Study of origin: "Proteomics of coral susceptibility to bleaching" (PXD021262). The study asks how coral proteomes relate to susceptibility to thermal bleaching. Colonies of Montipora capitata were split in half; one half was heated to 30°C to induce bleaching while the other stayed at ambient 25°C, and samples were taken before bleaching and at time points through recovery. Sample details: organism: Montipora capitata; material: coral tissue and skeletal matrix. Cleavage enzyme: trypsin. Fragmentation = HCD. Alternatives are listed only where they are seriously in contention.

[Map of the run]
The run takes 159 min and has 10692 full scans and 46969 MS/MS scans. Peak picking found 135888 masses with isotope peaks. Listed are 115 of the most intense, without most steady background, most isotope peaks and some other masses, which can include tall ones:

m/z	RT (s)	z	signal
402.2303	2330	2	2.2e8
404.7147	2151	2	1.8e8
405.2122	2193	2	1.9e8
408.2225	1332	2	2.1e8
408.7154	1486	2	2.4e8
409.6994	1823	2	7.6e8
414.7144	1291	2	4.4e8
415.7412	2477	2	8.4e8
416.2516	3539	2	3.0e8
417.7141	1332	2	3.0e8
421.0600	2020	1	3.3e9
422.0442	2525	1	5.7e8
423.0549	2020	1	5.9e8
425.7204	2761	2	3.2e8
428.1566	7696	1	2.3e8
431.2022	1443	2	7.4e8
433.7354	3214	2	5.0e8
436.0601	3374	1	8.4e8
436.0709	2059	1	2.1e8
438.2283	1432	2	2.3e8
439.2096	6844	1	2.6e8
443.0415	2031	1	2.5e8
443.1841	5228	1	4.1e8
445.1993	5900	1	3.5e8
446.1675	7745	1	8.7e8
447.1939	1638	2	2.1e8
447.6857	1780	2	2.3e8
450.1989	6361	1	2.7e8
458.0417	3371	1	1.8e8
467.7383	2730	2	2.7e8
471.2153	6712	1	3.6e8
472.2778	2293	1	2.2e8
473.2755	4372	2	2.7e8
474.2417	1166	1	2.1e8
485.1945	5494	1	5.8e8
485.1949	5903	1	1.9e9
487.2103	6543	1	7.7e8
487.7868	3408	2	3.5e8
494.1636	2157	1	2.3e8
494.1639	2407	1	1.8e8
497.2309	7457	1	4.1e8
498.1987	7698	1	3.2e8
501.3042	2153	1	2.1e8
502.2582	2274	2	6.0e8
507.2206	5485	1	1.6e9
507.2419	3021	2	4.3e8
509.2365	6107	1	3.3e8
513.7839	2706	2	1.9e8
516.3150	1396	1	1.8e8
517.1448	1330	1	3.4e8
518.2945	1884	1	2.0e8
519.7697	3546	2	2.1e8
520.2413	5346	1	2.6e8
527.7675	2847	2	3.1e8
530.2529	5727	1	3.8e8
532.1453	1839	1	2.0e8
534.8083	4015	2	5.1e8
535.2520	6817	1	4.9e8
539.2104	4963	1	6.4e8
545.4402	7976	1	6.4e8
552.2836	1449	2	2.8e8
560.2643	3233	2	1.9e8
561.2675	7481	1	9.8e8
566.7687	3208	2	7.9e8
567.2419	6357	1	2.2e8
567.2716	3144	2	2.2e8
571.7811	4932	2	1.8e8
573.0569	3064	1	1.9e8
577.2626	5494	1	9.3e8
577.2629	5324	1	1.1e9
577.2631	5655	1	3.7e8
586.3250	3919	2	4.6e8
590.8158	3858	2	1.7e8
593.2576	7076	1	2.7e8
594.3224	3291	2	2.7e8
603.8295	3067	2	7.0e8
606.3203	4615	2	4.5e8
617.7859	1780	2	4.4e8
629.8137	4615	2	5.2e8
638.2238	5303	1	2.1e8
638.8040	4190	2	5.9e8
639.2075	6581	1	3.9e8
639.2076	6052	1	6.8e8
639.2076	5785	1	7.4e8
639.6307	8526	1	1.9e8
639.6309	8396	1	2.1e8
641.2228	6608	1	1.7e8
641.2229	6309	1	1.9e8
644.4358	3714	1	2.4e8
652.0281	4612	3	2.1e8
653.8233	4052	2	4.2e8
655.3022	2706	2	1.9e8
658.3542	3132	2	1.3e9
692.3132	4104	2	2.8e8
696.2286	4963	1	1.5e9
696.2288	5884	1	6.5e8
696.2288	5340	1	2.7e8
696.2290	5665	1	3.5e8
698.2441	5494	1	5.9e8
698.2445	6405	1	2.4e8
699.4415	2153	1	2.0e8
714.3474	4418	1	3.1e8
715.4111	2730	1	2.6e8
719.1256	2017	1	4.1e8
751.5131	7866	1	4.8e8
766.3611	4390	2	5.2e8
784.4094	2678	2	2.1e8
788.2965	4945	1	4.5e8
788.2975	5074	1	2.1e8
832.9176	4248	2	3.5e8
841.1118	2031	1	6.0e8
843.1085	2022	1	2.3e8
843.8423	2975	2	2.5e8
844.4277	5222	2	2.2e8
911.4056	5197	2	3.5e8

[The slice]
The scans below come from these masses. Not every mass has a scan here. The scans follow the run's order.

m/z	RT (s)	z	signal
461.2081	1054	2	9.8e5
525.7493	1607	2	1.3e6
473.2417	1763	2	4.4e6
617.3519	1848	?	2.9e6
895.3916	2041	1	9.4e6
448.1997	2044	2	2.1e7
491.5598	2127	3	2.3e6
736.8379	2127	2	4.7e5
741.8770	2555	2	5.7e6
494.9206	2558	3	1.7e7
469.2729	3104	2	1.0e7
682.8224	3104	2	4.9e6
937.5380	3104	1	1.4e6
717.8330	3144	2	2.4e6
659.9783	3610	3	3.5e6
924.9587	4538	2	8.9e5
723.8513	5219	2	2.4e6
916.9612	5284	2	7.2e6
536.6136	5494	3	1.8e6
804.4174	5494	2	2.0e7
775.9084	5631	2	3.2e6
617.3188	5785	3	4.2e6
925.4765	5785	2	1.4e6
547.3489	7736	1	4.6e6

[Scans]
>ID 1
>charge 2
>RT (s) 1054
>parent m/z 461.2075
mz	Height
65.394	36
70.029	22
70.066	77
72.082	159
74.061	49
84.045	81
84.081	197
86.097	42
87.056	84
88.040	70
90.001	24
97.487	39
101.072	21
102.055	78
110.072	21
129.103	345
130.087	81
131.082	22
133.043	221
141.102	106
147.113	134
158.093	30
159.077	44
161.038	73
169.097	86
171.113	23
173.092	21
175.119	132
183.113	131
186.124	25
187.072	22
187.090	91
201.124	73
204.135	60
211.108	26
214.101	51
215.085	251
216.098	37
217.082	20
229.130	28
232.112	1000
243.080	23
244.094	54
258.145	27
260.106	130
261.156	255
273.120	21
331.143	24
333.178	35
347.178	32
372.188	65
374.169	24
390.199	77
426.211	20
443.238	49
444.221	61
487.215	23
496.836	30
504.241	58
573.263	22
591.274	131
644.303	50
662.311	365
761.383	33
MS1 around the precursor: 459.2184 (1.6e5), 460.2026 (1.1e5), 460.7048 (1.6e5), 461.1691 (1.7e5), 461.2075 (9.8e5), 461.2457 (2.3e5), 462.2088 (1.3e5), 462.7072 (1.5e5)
Annotated peaks: [(147.113, "y1 +K"), (204.135, "y2 +G"), (261.156, "y3 +G"), (390.199, "y4 +E"), (504.241, "y5 +N"), (591.274, "y6 +S"), (662.311, "y7 +A"), (761.383, "y8 +V"), (260.106, "b2 +C(cam)V"), (331.143, "b3 +A"), (129.103, "y1-H2O"), (130.087, "y1-NH3"), (186.124, "y2-H2O"), (372.188, "y4-H2O"), (187.090, "y4-NH3^2"), (487.215, "y5-NH3"), (573.263, "y6-H2O"), (644.303, "y7-H2O"), (133.043, "a1"), (232.112, "a2"), (131.082, "internal-AS-CO"), (159.077, "internal-AS"), (171.113, "internal-VA"), (187.072, "internal-EG"), (216.098, "internal-NE-CO"), (244.094, "internal-NE"), (258.145, "internal-VAS"), (273.120, "internal-ASN"), (72.082, "immonium V"), (84.045, "immonium E-H2O"), (84.081, "immonium K-NH3"), (87.056, "immonium N"), (102.055, "immonium E")]
Interpretation: C(cam)VASNEGGK
ID confidence: secure, 99%

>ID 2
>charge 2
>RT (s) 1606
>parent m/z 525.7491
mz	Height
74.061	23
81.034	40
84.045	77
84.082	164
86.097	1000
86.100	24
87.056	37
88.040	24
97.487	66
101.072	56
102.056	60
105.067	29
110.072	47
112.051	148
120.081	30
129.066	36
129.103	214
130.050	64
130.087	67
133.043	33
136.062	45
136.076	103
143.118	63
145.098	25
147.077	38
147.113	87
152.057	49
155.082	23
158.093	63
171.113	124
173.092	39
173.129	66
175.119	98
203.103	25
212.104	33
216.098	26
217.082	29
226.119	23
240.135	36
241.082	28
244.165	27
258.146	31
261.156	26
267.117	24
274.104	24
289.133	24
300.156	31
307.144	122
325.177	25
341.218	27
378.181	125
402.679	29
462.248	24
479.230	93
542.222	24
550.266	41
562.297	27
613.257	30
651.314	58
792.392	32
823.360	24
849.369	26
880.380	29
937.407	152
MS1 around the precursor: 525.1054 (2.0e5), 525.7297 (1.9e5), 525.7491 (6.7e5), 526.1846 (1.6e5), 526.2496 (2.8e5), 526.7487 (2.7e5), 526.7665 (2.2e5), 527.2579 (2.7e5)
Annotated peaks: [(147.113, "y1 +K"), (307.144, "y2 +C(cam)"), (378.181, "y3 +A"), (479.230, "y4 +T"), (550.266, "y5 +A"), (651.314, "y6 +T"), (823.360, "y8 +GD"), (880.380, "y9 +G"), (937.407, "y10 +G"), (171.113, "b2 +IG"), (129.103, "y1-H2O"), (130.087, "y1-NH3"), (289.133, "y2-H2O"), (143.118, "a2"), (145.098, "internal-TA-CO"), (155.082, "internal-TA-H2O"), (173.092, "internal-TA"), (217.082, "internal-DT"), (274.104, "internal-GDT"), (74.061, "immonium T"), (84.082, "immonium K-NH3"), (86.097, "immonium L/I"), (88.040, "immonium D"), (133.043, "immonium C(cam)")]
Interpretation: IGGGDTATAC(cam)K
ID confidence: secure, 99%

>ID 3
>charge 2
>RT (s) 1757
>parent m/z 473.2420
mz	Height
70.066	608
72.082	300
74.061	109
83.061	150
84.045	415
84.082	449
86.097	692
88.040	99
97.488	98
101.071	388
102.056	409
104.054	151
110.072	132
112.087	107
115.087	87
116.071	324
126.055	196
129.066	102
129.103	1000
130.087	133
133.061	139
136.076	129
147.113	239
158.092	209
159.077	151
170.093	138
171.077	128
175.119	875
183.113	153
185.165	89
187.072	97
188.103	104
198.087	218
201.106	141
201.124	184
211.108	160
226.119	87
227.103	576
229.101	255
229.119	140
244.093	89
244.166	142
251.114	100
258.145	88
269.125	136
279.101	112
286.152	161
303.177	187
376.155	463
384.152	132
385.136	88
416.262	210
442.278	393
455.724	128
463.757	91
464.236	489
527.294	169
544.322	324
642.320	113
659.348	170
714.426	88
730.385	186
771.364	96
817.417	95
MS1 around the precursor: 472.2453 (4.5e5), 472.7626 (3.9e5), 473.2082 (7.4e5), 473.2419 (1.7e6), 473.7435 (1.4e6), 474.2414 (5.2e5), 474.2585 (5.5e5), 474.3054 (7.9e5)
Annotated peaks: [(175.119, "y1 +R"), (303.177, "y2 +Q"), (416.262, "y3 +L"), (544.322, "y4 +Q"), (659.348, "y5 +D"), (730.385, "y6 +A"), (817.417, "y7 +S"), (771.364, "b7"), (158.092, "y1-NH3"), (286.152, "y2-NH3"), (527.294, "y4-NH3"), (642.320, "y5-NH3"), (198.087, "b2-H2O"), (269.125, "b3-H2O"), (384.152, "b4-H2O"), (385.136, "b4-NH3"), (101.071, "a1"), (188.103, "a2"), (464.236, "precursor-H2O^2"), (84.045, "immonium Q-NH3"), (86.097, "immonium L/I"), (88.040, "immonium D"), (112.087, "immonium R-NH3")]
Interpretation: QSADQLQR
ID confidence: secure, 99%

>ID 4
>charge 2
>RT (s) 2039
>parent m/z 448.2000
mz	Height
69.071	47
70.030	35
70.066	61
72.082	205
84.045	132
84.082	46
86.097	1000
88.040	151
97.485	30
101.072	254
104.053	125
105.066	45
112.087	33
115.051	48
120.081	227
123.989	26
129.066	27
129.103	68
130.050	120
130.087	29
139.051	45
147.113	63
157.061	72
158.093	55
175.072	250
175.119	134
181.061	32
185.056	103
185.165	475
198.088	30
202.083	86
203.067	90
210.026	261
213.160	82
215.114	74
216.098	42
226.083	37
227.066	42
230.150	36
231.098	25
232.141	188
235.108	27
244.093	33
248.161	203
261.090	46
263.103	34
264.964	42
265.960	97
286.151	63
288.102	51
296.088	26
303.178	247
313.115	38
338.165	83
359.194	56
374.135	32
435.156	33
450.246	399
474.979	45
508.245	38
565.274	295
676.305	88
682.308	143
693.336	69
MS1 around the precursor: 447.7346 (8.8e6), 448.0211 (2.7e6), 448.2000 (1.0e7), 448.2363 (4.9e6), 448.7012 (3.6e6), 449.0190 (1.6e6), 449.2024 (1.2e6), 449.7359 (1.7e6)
Annotated peaks: [(175.119, "y1 +R"), (232.141, "y2 +G"), (303.178, "y3 +A"), (450.246, "y4 +F"), (565.274, "y5 +D"), (693.336, "y6 +Q"), (203.067, "b2 +DS"), (158.093, "y1-NH3"), (215.114, "y2-NH3"), (286.151, "y3-NH3"), (676.305, "y6-NH3"), (338.165, "y6-H2O^2"), (185.056, "b2-H2O"), (313.115, "b3-H2O"), (88.040, "a1"), (175.072, "a2"), (84.045, "immonium Q-NH3"), (101.072, "immonium Q"), (112.087, "immonium R-NH3"), (120.081, "immonium F")]
Interpretation: DSQDFAGR
ID confidence: secure, 98%

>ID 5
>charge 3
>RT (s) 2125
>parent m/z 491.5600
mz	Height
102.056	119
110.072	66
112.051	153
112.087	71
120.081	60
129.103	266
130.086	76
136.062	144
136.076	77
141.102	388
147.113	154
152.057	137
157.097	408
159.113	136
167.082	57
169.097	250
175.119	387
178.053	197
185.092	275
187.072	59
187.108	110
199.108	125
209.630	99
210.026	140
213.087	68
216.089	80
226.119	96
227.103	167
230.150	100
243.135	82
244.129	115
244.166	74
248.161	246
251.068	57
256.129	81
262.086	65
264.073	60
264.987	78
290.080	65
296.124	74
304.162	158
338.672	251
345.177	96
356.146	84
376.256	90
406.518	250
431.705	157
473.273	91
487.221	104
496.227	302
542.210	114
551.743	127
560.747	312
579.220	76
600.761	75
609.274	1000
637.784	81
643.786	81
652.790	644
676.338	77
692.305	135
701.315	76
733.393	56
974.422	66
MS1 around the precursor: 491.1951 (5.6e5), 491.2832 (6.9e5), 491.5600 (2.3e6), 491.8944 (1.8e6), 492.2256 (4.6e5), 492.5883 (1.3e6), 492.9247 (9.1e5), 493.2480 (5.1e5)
Annotated peaks: [(175.119, "y1 +R"), (209.630, "y3^2 +SR"), (676.338, "y5 +EE"), (338.672, "y5^2"), (431.705, "y7^2 +AD"), (496.227, "y8^2 +E"), (560.747, "y9^2 +E"), (609.274, "y10^2 +P"), (406.518, "y10^3"), (652.790, "y11^2 +S"), (701.315, "y12^2 +P"), (169.097, "b2 +AP"), (256.129, "b3 +S"), (974.422, "y8-NH3"), (487.221, "y8-H2O^2"), (551.743, "y9-H2O^2"), (600.761, "y10-NH3^2"), (643.786, "y11-H2O^2"), (692.305, "y12-H2O^2"), (141.102, "a2"), (157.097, "internal-PS-CO"), (167.082, "internal-PS-H2O"), (185.092, "internal-PS"), (187.072, "internal-AD"), (199.108, "internal-PE-CO"), (227.103, "internal-PE"), (356.146, "internal-PEE"), (542.210, "internal-PEEAD"), (102.056, "immonium E"), (112.087, "immonium R-NH3")]
Interpretation: APSPEEADEESRR
ID confidence: secure, 99%

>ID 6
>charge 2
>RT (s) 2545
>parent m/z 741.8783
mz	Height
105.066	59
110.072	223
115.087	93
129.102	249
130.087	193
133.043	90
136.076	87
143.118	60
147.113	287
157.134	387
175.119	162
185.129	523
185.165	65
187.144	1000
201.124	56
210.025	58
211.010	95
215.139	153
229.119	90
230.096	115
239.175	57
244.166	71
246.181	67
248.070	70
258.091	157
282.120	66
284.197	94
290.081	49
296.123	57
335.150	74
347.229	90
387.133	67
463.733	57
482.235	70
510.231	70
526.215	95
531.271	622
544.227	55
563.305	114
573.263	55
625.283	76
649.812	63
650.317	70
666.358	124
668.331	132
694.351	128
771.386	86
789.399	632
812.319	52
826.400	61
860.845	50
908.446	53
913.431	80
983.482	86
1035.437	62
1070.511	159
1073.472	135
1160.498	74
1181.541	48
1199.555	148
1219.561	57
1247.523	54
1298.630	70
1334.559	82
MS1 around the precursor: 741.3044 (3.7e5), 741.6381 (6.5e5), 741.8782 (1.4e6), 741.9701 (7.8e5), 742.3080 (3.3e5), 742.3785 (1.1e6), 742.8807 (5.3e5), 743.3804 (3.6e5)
Annotated peaks: -
Interpretation: not identified

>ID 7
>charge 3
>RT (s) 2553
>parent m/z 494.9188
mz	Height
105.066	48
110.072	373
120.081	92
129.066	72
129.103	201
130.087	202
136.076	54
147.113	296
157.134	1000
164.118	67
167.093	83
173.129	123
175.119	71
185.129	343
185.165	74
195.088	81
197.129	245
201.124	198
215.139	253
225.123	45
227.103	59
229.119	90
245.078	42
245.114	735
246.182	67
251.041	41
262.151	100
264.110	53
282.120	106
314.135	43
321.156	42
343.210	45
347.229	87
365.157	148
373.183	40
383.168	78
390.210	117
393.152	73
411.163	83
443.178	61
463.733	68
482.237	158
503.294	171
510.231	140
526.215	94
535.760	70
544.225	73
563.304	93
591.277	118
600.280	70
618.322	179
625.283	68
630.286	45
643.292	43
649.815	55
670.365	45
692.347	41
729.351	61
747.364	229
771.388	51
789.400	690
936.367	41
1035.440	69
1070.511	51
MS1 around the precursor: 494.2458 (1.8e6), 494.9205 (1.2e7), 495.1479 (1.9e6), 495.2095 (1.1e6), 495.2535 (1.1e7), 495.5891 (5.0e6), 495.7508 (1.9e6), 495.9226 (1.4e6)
Annotated peaks: -
Interpretation: unassigned

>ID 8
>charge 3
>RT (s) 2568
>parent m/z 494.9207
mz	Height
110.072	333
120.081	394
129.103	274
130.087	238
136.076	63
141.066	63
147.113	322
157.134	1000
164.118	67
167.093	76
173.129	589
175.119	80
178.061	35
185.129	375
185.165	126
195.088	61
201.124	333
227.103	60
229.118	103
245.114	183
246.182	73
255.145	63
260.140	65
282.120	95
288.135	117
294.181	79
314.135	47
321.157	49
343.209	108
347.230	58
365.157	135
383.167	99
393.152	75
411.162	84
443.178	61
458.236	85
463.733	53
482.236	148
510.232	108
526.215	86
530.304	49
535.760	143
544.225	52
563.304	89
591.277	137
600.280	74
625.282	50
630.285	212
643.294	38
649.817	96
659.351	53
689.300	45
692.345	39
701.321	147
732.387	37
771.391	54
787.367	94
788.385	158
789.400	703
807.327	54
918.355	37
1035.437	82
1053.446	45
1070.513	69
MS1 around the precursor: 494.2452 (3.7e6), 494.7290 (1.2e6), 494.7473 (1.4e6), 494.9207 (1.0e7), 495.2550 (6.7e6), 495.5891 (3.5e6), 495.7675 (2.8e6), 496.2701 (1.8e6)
Annotated peaks: -
Interpretation: not identified

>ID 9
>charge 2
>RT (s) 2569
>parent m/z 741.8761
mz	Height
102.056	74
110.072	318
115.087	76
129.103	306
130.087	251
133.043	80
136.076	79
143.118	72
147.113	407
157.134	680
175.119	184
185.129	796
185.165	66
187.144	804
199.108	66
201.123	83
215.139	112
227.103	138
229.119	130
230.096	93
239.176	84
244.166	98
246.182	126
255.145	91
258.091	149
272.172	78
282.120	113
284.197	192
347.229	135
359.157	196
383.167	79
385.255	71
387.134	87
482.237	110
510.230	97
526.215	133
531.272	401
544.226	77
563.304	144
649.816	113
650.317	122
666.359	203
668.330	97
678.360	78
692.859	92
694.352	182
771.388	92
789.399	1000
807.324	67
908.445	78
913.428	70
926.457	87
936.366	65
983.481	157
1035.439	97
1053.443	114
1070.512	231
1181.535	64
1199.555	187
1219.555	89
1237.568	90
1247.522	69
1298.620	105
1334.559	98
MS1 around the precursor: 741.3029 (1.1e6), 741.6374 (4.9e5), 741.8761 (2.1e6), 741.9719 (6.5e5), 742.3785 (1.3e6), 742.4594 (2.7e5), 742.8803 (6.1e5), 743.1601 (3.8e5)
Annotated peaks: -
Interpretation: unknown

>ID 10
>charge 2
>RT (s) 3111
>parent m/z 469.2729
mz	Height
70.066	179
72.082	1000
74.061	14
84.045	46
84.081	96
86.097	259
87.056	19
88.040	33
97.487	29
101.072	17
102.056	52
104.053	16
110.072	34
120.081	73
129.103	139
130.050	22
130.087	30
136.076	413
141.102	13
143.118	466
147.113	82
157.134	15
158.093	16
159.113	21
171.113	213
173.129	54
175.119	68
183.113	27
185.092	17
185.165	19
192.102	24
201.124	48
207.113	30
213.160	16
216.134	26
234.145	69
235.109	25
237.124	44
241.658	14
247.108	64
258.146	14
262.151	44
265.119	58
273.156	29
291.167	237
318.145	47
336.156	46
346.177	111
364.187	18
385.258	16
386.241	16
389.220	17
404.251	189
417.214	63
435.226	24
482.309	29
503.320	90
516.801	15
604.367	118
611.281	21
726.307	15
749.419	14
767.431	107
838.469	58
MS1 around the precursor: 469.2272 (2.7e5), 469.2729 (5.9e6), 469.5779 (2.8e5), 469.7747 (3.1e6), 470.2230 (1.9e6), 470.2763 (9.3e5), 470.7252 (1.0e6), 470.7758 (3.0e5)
Annotated peaks: [(147.113, "y1 +K"), (234.145, "y2 +S"), (291.167, "y3 +G"), (404.251, "y4 +I"), (503.320, "y5 +V"), (604.367, "y6 +T"), (767.431, "y7 +Y"), (838.469, "y8 +A"), (171.113, "b2 +VA"), (435.226, "b4 +YT"), (129.103, "y1-H2O"), (130.087, "y1-NH3"), (216.134, "y2-H2O"), (273.156, "y3-H2O"), (386.241, "y4-H2O"), (749.419, "y7-H2O"), (417.214, "b4-H2O"), (143.118, "a2"), (173.129, "internal-TV-CO"), (183.113, "internal-TV-H2O"), (185.165, "internal-VI-CO"), (201.124, "internal-TV"), (207.113, "internal-AY-CO"), (213.160, "internal-VI"), (235.109, "internal-AY"), (237.124, "internal-YT-CO"), (247.108, "internal-YT-H2O"), (258.146, "internal-IGS"), (265.119, "internal-YT"), (318.145, "internal-AYT-H2O"), (336.156, "internal-AYT"), (346.177, "internal-YTV-H2O"), (364.187, "internal-YTV"), (72.082, "immonium V"), (74.061, "immonium T"), (84.081, "immonium K-NH3"), (86.097, "immonium L/I"), (136.076, "immonium Y")]
Interpretation: VAYTVIGSK
ID confidence: secure, 99%

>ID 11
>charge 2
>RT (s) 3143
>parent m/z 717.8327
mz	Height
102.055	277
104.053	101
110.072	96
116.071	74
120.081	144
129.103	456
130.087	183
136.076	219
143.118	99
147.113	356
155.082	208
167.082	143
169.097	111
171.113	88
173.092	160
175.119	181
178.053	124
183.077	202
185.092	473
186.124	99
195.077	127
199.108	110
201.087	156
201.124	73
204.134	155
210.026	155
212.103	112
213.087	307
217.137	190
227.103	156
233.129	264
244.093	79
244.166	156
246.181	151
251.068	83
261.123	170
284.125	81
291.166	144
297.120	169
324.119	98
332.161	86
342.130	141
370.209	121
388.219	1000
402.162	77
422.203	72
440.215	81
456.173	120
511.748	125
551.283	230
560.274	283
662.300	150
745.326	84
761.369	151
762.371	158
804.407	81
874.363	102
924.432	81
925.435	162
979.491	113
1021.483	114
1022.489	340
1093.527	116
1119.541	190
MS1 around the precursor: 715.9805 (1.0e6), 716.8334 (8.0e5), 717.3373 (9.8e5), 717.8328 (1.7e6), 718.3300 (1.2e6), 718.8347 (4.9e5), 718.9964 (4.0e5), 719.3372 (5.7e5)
Annotated peaks: [(147.113, "y1 +K"), (204.134, "y2 +G"), (291.166, "y3 +S"), (388.219, "y4 +P"), (551.283, "y5 +Y"), (979.491, "y9"), (1093.527, "y11 +GG"), (213.087, "b2 +DP"), (342.130, "b3 +E"), (456.173, "b5 +GG"), (129.103, "y1-H2O"), (130.087, "y1-NH3"), (186.124, "y2-H2O"), (370.209, "y4-H2O"), (195.077, "b2-H2O"), (324.119, "b3-H2O"), (185.092, "a2"), (244.093, "internal-EGG"), (284.125, "internal-PEG"), (332.161, "internal-PAY"), (102.055, "immonium E"), (120.081, "immonium F"), (136.076, "immonium Y")]
Interpretation: DPEGGP(ox)FPAYPSGK
ID confidence: outside chance, 35%
Other candidates: DPEGGPFP(ox)AYPSGK [outside chance, 35%]

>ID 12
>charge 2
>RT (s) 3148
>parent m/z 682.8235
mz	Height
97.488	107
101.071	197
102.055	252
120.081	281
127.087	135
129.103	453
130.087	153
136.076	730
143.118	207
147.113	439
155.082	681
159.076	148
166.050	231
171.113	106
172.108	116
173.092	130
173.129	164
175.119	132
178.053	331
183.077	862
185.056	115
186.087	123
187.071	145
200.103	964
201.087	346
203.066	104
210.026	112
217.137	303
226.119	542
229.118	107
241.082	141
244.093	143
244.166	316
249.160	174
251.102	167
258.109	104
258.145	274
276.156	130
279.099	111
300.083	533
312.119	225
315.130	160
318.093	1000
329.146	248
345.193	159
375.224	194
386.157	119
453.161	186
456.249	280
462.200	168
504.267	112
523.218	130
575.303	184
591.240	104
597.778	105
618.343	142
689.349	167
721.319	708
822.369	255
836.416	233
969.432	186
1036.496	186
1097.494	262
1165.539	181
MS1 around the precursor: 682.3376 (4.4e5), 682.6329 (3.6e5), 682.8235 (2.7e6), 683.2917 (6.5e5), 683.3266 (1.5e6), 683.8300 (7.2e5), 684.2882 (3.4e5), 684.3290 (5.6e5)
Annotated peaks: [(147.113, "y1 +K"), (276.156, "y2 +E"), (523.218, "y4 +C(cam)S"), (721.319, "y6 +PT"), (822.369, "y7 +T"), (969.432, "y8 +F"), (1097.494, "y10 +GA"), (597.778, "y11^2 +P"), (171.113, "b2 +AV"), (129.103, "y1-H2O"), (130.087, "y1-NH3"), (258.145, "y2-H2O"), (143.118, "a2"), (102.055, "immonium E"), (120.081, "immonium F")]
Interpretation: AVPGAFTPTC(cam)SEK
ID confidence: probable, 90%

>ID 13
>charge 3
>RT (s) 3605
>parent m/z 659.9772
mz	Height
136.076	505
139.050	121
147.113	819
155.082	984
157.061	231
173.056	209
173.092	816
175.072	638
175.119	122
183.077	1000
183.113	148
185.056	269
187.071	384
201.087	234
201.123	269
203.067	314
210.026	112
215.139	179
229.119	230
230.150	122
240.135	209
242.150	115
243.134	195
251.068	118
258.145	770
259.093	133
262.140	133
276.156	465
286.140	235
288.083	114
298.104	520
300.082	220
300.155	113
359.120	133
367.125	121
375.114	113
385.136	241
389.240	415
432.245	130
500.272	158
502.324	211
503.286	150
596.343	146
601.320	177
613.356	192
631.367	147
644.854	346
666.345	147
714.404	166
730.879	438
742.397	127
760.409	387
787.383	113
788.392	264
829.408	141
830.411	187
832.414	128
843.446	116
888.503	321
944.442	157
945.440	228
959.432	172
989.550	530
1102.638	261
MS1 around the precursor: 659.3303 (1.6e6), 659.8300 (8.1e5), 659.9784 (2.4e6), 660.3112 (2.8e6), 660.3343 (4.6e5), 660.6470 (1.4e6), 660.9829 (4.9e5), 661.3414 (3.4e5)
Annotated peaks: -
Interpretation: no confident match

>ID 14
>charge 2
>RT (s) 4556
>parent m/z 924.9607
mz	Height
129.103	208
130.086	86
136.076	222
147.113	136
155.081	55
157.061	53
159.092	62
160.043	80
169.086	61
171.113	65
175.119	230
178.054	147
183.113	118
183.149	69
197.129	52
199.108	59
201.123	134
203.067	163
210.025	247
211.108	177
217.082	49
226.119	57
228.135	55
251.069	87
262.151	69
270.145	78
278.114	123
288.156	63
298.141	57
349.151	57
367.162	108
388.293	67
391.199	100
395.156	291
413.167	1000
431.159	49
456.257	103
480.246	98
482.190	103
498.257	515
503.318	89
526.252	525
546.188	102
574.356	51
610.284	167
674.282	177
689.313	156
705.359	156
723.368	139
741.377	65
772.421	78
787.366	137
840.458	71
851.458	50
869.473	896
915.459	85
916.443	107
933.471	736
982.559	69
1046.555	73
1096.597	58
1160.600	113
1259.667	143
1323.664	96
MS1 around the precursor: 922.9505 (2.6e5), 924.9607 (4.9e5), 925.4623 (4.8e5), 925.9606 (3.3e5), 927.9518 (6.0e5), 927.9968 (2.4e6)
Annotated peaks: [(147.113, "y1 +K"), (388.293, "y3 +KL"), (503.318, "y4 +D"), (933.471, "y8"), (1046.555, "y9 +I"), (1160.600, "y10 +N"), (1323.664, "y11 +Y"), (211.108, "b2 +(pyro)-QV"), (298.141, "b3 +S"), (413.167, "b4 +D"), (526.252, "b5 +I"), (689.313, "b6 +Y"), (916.443, "b8 +NI"), (129.103, "y1-H2O"), (130.086, "y1-NH3"), (772.421, "y7-CH4SO"), (869.473, "y8-CH4SO"), (915.459, "y8-H2O"), (982.559, "y9-CH4SO"), (1096.597, "y10-CH4SO"), (1259.667, "y11-CH4SO"), (395.156, "b4-H2O"), (183.113, "a2"), (270.145, "a3"), (498.257, "a5"), (155.081, "internal-PG"), (203.067, "internal-SD"), (228.135, "internal-NI"), (278.114, "internal-YN"), (391.199, "internal-IYN"), (431.159, "internal-PGM(ox)E"), (546.188, "internal-PGM(ox)ED"), (674.282, "internal-PGM(ox)EDK"), (136.076, "immonium Y")]
Interpretation: (pyro)-QVSDIYNIPGM(ox)EDKLK
ID confidence: secure, 98%

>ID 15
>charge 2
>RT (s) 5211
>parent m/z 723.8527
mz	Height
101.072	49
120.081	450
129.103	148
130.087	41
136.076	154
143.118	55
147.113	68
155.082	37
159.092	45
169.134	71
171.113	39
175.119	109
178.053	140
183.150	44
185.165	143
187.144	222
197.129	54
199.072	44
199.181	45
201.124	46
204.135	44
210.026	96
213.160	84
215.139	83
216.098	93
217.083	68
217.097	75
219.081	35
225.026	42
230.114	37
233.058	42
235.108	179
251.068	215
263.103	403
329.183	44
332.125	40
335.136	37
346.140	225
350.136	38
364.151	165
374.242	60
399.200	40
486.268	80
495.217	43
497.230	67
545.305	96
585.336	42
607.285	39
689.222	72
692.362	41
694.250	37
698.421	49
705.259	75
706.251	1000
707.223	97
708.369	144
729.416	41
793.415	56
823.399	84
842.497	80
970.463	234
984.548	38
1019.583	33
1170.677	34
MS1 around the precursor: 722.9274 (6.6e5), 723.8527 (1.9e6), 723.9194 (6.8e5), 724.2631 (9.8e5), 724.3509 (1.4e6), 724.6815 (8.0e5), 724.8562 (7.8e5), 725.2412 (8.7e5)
Annotated peaks: [(147.113, "y1 +K"), (374.242, "y3 +NL"), (545.305, "y5 +GN"), (708.369, "y6 +Y"), (823.399, "y7 +D"), (970.463, "y8 +F"), (263.103, "b2 +FD"), (364.151, "b3 +T"), (129.103, "y1-H2O"), (130.087, "y1-NH3"), (346.140, "b3-H2O"), (235.108, "a2"), (335.136, "internal-YGN"), (399.200, "internal-GNNL"), (120.081, "immonium F"), (136.076, "immonium Y")]
Interpretation: FDTIFDYGNNLK
ID confidence: secure, 99%

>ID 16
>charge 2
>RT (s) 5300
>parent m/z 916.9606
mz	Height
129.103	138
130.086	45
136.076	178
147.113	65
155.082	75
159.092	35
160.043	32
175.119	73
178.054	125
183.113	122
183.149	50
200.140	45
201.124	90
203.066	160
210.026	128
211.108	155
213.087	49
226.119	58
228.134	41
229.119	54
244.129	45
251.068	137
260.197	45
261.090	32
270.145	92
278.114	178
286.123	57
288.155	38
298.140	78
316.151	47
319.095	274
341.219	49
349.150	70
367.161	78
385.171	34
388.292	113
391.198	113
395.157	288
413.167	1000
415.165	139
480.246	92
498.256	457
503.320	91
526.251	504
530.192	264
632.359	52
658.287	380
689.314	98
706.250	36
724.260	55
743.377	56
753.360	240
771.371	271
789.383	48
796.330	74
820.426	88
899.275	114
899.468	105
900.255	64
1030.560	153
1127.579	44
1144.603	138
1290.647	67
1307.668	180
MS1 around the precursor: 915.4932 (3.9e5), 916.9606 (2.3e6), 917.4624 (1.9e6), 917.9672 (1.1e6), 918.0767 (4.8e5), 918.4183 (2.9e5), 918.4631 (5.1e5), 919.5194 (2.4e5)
Compared with scan 14, the neutral mass is about 16.00 Da lighter. Recurring here: scan 14's b2, b3, b4, b5, b6, y1, y3 and y4. Moved by the same mass: scan 14's y9 to 1030.560, y10 to 1144.603, y11 to 1307.668.
Annotated peaks: [(147.113, "y1 +K"), (260.197, "y2 +L"), (388.292, "y3 +K"), (503.320, "y4 +D"), (632.359, "y5 +E"), (820.426, "y7 +GM"), (1030.560, "y9 +IP"), (1144.603, "y10 +N"), (1307.668, "y11 +Y"), (211.108, "b2 +(pyro)-QV"), (298.140, "b3 +S"), (413.167, "b4 +D"), (526.251, "b5 +I"), (689.314, "b6 +Y"), (129.103, "y1-H2O"), (130.086, "y1-NH3"), (899.468, "y8-H2O"), (1127.579, "y10-NH3"), (1290.647, "y11-NH3"), (395.157, "b4-H2O"), (183.113, "a2"), (270.145, "a3"), (385.171, "a4"), (498.256, "a5"), (155.082, "internal-PG"), (200.140, "internal-NI-CO"), (201.124, "internal-DI-CO"), (203.066, "internal-SD"), (228.134, "internal-NI"), (229.119, "internal-DI"), (244.129, "internal-DK"), (261.090, "internal-ME"), (278.114, "internal-YN"), (286.123, "internal-PGM"), (316.151, "internal-SDI"), (391.198, "internal-IYN"), (415.165, "internal-PGME"), (530.192, "internal-PGMED"), (658.287, "internal-PGMEDK"), (136.076, "immonium Y")]
Interpretation: (pyro)-QVSDIYNIPGMEDKLK
ID confidence: secure, 99%

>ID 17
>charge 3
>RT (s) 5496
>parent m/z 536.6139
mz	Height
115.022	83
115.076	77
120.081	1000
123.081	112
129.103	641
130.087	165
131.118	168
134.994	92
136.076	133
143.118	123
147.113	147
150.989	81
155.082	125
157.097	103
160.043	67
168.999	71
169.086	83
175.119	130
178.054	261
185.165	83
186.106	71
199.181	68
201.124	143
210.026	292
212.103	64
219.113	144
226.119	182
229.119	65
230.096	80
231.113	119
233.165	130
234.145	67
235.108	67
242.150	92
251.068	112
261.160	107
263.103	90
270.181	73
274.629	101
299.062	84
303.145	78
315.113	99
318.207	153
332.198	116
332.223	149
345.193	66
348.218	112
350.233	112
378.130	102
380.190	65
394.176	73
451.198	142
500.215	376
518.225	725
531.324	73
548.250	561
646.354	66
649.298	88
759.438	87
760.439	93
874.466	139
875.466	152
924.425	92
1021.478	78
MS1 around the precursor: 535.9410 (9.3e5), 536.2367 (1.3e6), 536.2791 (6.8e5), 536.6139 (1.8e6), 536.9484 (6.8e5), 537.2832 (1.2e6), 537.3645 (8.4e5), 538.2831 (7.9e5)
Annotated peaks: [(147.113, "y1 +K"), (234.145, "y2 +S"), (394.176, "y3 +C(cam)"), (451.198, "y4 +G"), (548.250, "y5 +P"), (274.629, "y5^2"), (649.298, "y6 +T"), (924.425, "y9 +GAF"), (1021.478, "y10 +P"), (157.097, "b2 +GV"), (270.181, "b3 +L"), (130.087, "y1-NH3"), (129.103, "a2"), (226.119, "internal-PGA"), (315.113, "internal-PGC(cam)"), (120.081, "immonium F")]
Interpretation: GVLFGLPGAFTPGC(cam)SK
ID confidence: secure, 99%

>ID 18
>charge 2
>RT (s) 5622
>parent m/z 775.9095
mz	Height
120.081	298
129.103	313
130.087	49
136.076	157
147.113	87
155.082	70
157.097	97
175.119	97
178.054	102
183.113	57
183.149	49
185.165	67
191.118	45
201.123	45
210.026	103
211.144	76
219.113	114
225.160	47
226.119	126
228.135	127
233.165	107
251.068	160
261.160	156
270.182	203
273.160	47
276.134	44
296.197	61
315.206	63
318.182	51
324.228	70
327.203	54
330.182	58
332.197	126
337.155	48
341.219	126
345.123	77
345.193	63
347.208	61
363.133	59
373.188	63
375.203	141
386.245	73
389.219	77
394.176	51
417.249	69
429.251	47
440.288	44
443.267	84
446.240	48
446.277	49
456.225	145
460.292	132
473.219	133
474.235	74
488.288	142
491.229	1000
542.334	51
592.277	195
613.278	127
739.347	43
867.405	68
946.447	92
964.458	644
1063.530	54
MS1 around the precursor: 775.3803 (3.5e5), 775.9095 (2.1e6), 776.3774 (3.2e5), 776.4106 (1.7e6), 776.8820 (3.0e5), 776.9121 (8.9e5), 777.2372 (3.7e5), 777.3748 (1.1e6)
Relative to scan 17, this peptide measures about 57.02 Da lighter. The peaks in common include that scan's b2, b3 and y1. Shifted by that mass: scan 17's y3 to 337.155, y4 to 394.176, y5 to 491.229, y6 to 592.277, y9 to 867.405.
Annotated peaks: [(147.113, "y1 +K"), (337.155, "y3 +CS"), (394.176, "y4 +G"), (491.229, "y5 +P"), (592.277, "y6 +T"), (739.347, "y7 +F"), (867.405, "y9 +GA"), (964.458, "y10 +P"), (157.097, "b2 +GV"), (270.182, "b3 +L"), (417.249, "b4 +F"), (130.087, "y1-NH3"), (473.219, "y5-H2O"), (946.447, "y10-H2O"), (129.103, "a2"), (155.082, "internal-PG"), (183.149, "internal-LP-CO"), (191.118, "internal-AF-CO"), (211.144, "internal-LP"), (219.113, "internal-AF"), (226.119, "internal-PGA"), (233.165, "internal-LF-CO"), (261.160, "internal-LF"), (276.134, "internal-GAF"), (318.182, "internal-LFG"), (345.123, "internal-PGCS"), (373.188, "internal-PGAF"), (474.235, "internal-PGAFT"), (120.081, "immonium F")]
Interpretation: GVLFGLPGAFTPGCSK
ID confidence: secure, 99%

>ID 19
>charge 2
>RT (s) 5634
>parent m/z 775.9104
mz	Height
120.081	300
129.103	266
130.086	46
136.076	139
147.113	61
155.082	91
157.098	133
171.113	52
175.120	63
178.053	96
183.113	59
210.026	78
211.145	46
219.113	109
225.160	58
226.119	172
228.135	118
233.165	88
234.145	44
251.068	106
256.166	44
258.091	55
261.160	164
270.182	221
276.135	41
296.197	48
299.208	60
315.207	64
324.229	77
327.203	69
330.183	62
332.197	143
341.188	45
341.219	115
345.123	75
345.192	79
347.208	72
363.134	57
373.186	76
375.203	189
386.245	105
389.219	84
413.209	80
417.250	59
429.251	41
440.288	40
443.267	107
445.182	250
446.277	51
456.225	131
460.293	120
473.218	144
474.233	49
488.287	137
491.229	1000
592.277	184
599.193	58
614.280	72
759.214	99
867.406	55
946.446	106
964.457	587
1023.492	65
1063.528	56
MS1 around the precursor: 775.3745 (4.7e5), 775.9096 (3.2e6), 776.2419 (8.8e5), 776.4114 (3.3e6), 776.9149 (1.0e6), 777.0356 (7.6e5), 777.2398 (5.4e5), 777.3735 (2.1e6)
The same precursor as scan 18 and at about the same time. The peaks in common include that scan's b2, b3, b4, y1, y5, y6, y9 and y10.
Annotated peaks: [(147.113, "y1 +K"), (234.145, "y2 +S"), (491.229, "y5 +PGC"), (592.277, "y6 +T"), (867.406, "y9 +GAF"), (964.457, "y10 +P"), (157.098, "b2 +GV"), (270.182, "b3 +L"), (417.250, "b4 +F"), (130.086, "y1-NH3"), (473.218, "y5-H2O"), (946.446, "y10-H2O"), (129.103, "a2"), (155.082, "internal-PG"), (171.113, "internal-GL"), (211.145, "internal-LP"), (219.113, "internal-AF"), (226.119, "internal-PGA"), (233.165, "internal-LF-CO"), (258.091, "internal-PGC"), (261.160, "internal-LF"), (276.135, "internal-GAF"), (345.123, "internal-PGCS"), (373.186, "internal-PGAF"), (474.233, "internal-PGAFT"), (120.081, "immonium F")]
Interpretation: GVLFGLPGAFTPGCSK
ID confidence: secure, 99%

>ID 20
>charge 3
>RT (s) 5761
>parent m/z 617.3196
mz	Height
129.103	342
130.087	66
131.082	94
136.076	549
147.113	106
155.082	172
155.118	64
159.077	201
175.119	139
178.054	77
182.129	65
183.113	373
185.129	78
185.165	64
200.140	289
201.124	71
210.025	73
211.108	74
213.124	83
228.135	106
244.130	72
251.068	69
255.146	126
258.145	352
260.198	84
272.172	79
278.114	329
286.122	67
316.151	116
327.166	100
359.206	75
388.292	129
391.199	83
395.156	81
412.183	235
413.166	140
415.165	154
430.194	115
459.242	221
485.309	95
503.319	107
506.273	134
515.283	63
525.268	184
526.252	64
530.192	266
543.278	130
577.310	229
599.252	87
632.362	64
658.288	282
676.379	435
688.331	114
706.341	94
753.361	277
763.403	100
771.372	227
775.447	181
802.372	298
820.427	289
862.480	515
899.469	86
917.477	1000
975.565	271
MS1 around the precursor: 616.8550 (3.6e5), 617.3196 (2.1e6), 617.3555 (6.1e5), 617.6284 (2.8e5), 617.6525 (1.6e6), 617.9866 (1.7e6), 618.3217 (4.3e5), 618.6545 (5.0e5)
Against scan 16, this peptide measures about 17.03 Da heavier. The peaks in common include scan 16's y1, y2, y3, y4, y5 and y7. Moved by the same mass: that scan's b2 to 228.135, b4 to 430.194, b5 to 543.278, b6 to 706.341.
Annotated peaks: [(147.113, "y1 +K"), (260.198, "y2 +L"), (388.292, "y3 +K"), (503.319, "y4 +D"), (632.362, "y5 +E"), (763.403, "y6 +M"), (820.427, "y7 +G"), (917.477, "y8 +P"), (459.242, "y8^2"), (228.135, "b2 +QV"), (430.194, "b4 +SD"), (543.278, "b5 +I"), (706.341, "b6 +Y"), (129.103, "y1-H2O"), (130.087, "y1-NH3"), (485.309, "y4-H2O"), (899.469, "y8-H2O"), (211.108, "b2-NH3"), (412.183, "b4-H2O"), (413.166, "b4-NH3"), (525.268, "b5-H2O"), (526.252, "b5-NH3"), (688.331, "b6-H2O"), (802.372, "b7-H2O"), (200.140, "a2"), (515.283, "a5"), (155.082, "internal-PG"), (244.130, "internal-DK"), (278.114, "internal-YN"), (286.122, "internal-PGM"), (316.151, "internal-SDI"), (391.199, "internal-IYN"), (415.165, "internal-PGME"), (530.192, "internal-PGMED"), (658.288, "internal-PGMEDK"), (136.076, "immonium Y")]
Interpretation: QVSDIYNIPGMEDKLK
ID confidence: secure, 99%

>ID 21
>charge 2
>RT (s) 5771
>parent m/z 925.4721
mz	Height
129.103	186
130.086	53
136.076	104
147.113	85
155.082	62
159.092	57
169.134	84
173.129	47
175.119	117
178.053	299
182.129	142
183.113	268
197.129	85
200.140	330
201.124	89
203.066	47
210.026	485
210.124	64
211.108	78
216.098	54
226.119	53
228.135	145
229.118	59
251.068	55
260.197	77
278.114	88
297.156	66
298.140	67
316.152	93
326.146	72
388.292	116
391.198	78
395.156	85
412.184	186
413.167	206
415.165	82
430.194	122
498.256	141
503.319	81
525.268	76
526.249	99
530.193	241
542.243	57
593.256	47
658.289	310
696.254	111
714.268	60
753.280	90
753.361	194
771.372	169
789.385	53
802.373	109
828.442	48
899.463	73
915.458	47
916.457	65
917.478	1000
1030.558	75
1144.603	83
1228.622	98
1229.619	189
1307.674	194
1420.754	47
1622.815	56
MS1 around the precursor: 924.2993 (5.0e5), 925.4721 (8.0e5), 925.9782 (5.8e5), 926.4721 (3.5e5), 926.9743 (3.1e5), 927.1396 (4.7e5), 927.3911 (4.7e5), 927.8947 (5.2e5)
Same neutral mass as scan 20, in a different charge state and at about the same time. Recurring here: scan 20's b2, b4, y1, y2, y3, y4 and y8.
Annotated peaks: [(147.113, "y1 +K"), (260.197, "y2 +L"), (388.292, "y3 +K"), (503.319, "y4 +D"), (917.478, "y8"), (1030.558, "y9 +I"), (1144.603, "y10 +N"), (1307.674, "y11 +Y"), (1420.754, "y12 +I"), (1622.815, "y14 +SD"), (228.135, "b2 +QV"), (430.194, "b4 +SD"), (129.103, "y1-H2O"), (130.086, "y1-NH3"), (899.463, "y8-H2O"), (210.124, "b2-H2O"), (211.108, "b2-NH3"), (297.156, "b3-H2O"), (298.140, "b3-NH3"), (412.184, "b4-H2O"), (413.167, "b4-NH3"), (525.268, "b5-H2O"), (526.249, "b5-NH3"), (802.373, "b7-H2O"), (915.458, "b8-H2O"), (200.140, "a2"), (155.082, "internal-PG"), (201.124, "internal-DI-CO"), (203.066, "internal-SD"), (229.118, "internal-DI"), (278.114, "internal-YN"), (316.152, "internal-SDI"), (391.198, "internal-IYN"), (415.165, "internal-PGME"), (530.193, "internal-PGMED"), (658.289, "internal-PGMEDK"), (136.076, "immonium Y")]
Interpretation: QVSDIYNIPGMEDKLK
ID confidence: secure, 99%

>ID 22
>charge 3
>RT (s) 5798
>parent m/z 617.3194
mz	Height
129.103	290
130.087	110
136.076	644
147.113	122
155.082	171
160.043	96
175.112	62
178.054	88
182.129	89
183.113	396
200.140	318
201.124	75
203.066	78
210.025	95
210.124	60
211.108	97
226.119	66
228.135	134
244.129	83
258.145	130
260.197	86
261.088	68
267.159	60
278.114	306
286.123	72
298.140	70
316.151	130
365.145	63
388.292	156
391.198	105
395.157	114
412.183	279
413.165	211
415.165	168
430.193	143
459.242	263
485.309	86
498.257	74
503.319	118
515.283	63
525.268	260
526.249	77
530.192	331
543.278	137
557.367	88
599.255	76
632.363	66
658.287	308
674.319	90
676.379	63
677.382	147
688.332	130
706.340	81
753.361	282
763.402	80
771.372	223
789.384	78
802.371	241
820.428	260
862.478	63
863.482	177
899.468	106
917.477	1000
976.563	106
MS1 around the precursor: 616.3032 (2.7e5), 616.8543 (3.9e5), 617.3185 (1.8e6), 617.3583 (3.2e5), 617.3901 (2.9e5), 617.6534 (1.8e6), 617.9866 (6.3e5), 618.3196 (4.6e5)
The same precursor as scan 20. Shared peaks include scan 20's y2, y3, y4, y5, y6, y7, y8 and y8^2.
Annotated peaks: [(147.113, "y1 +K"), (260.197, "y2 +L"), (388.292, "y3 +K"), (503.319, "y4 +D"), (632.363, "y5 +E"), (763.402, "y6 +M"), (820.428, "y7 +G"), (917.477, "y8 +P"), (459.242, "y8^2"), (228.135, "b2 +QV"), (430.193, "b4 +SD"), (543.278, "b5 +I"), (706.340, "b6 +Y"), (129.103, "y1-H2O"), (130.087, "y1-NH3"), (485.309, "y4-H2O"), (899.468, "y8-H2O"), (210.124, "b2-H2O"), (211.108, "b2-NH3"), (298.140, "b3-NH3"), (412.183, "b4-H2O"), (413.165, "b4-NH3"), (525.268, "b5-H2O"), (526.249, "b5-NH3"), (688.332, "b6-H2O"), (802.371, "b7-H2O"), (200.140, "a2"), (515.283, "a5"), (155.082, "internal-PG"), (203.066, "internal-SD"), (244.129, "internal-DK"), (278.114, "internal-YN"), (286.123, "internal-PGM"), (316.151, "internal-SDI"), (391.198, "internal-IYN"), (415.165, "internal-PGME"), (530.192, "internal-PGMED"), (658.287, "internal-PGMEDK"), (136.076, "immonium Y")]
Interpretation: QVSDIYNIPGMEDKLK
ID confidence: secure, 99%

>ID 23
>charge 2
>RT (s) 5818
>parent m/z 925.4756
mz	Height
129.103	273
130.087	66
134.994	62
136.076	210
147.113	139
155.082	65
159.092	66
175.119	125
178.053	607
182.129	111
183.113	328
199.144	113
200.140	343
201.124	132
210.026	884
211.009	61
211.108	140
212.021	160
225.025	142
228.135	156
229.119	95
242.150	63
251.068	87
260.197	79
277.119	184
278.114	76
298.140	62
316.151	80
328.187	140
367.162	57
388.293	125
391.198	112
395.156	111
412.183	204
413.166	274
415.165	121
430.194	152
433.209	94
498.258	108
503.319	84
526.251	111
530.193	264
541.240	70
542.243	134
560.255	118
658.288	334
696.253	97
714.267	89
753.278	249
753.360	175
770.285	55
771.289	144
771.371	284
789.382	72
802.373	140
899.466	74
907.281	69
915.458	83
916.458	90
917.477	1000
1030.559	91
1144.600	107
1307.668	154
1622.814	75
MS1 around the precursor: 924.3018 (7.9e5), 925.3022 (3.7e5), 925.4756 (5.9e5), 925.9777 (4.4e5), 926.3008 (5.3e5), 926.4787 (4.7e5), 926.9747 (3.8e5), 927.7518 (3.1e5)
Same neutral mass as scan 22, in a different charge state and at about the same time. Recurring here: that scan's b2, b4, y1, y2, y3, y4 and y8.
Annotated peaks: [(147.113, "y1 +K"), (260.197, "y2 +L"), (388.293, "y3 +K"), (503.319, "y4 +D"), (917.477, "y8"), (1030.559, "y9 +I"), (1144.600, "y10 +N"), (1307.668, "y11 +Y"), (1622.814, "y14 +SDI"), (228.135, "b2 +QV"), (430.194, "b4 +SD"), (129.103, "y1-H2O"), (130.087, "y1-NH3"), (899.466, "y8-H2O"), (211.108, "b2-NH3"), (298.140, "b3-NH3"), (412.183, "b4-H2O"), (413.166, "b4-NH3"), (526.251, "b5-NH3"), (802.373, "b7-H2O"), (915.458, "b8-H2O"), (200.140, "a2"), (316.151, "internal-SDI"), (391.198, "internal-IYN"), (415.165, "internal-PGME"), (530.193, "internal-PGMED"), (658.288, "internal-PGMEDK"), (136.076, "immonium Y"), (916.458, "b8-H2O M+1")]
Interpretation: QVSDIYNIPGMEDKLK
ID confidence: secure, 99%

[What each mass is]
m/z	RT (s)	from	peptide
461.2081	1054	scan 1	C(cam)VASNEGGK
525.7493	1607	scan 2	IGGGDTATAC(cam)K
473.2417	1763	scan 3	QSADQLQR
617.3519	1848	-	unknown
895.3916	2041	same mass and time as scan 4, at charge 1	DSQDFAGR
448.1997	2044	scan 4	DSQDFAGR
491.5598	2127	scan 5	APSPEEADEESRR
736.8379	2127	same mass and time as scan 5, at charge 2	APSPEEADEESRR
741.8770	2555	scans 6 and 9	unknown
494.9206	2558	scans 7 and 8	unknown
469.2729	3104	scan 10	VAYTVIGSK
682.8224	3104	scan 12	AVPGAFTPTC(cam)SEK
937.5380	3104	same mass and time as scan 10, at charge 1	VAYTVIGSK
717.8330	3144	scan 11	DPEGGP(ox)FPAYPSGK (only a guess)
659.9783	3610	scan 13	unknown
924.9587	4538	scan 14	(pyro)-QVSDIYNIPGM(ox)EDKLK
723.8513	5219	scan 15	FDTIFDYGNNLK
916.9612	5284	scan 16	(pyro)-QVSDIYNIPGMEDKLK
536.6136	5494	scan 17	GVLFGLPGAFTPGC(cam)SK
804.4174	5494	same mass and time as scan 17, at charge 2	GVLFGLPGAFTPGC(cam)SK
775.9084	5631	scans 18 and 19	GVLFGLPGAFTPGCSK
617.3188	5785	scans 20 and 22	QVSDIYNIPGMEDKLK
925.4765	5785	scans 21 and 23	QVSDIYNIPGMEDKLK
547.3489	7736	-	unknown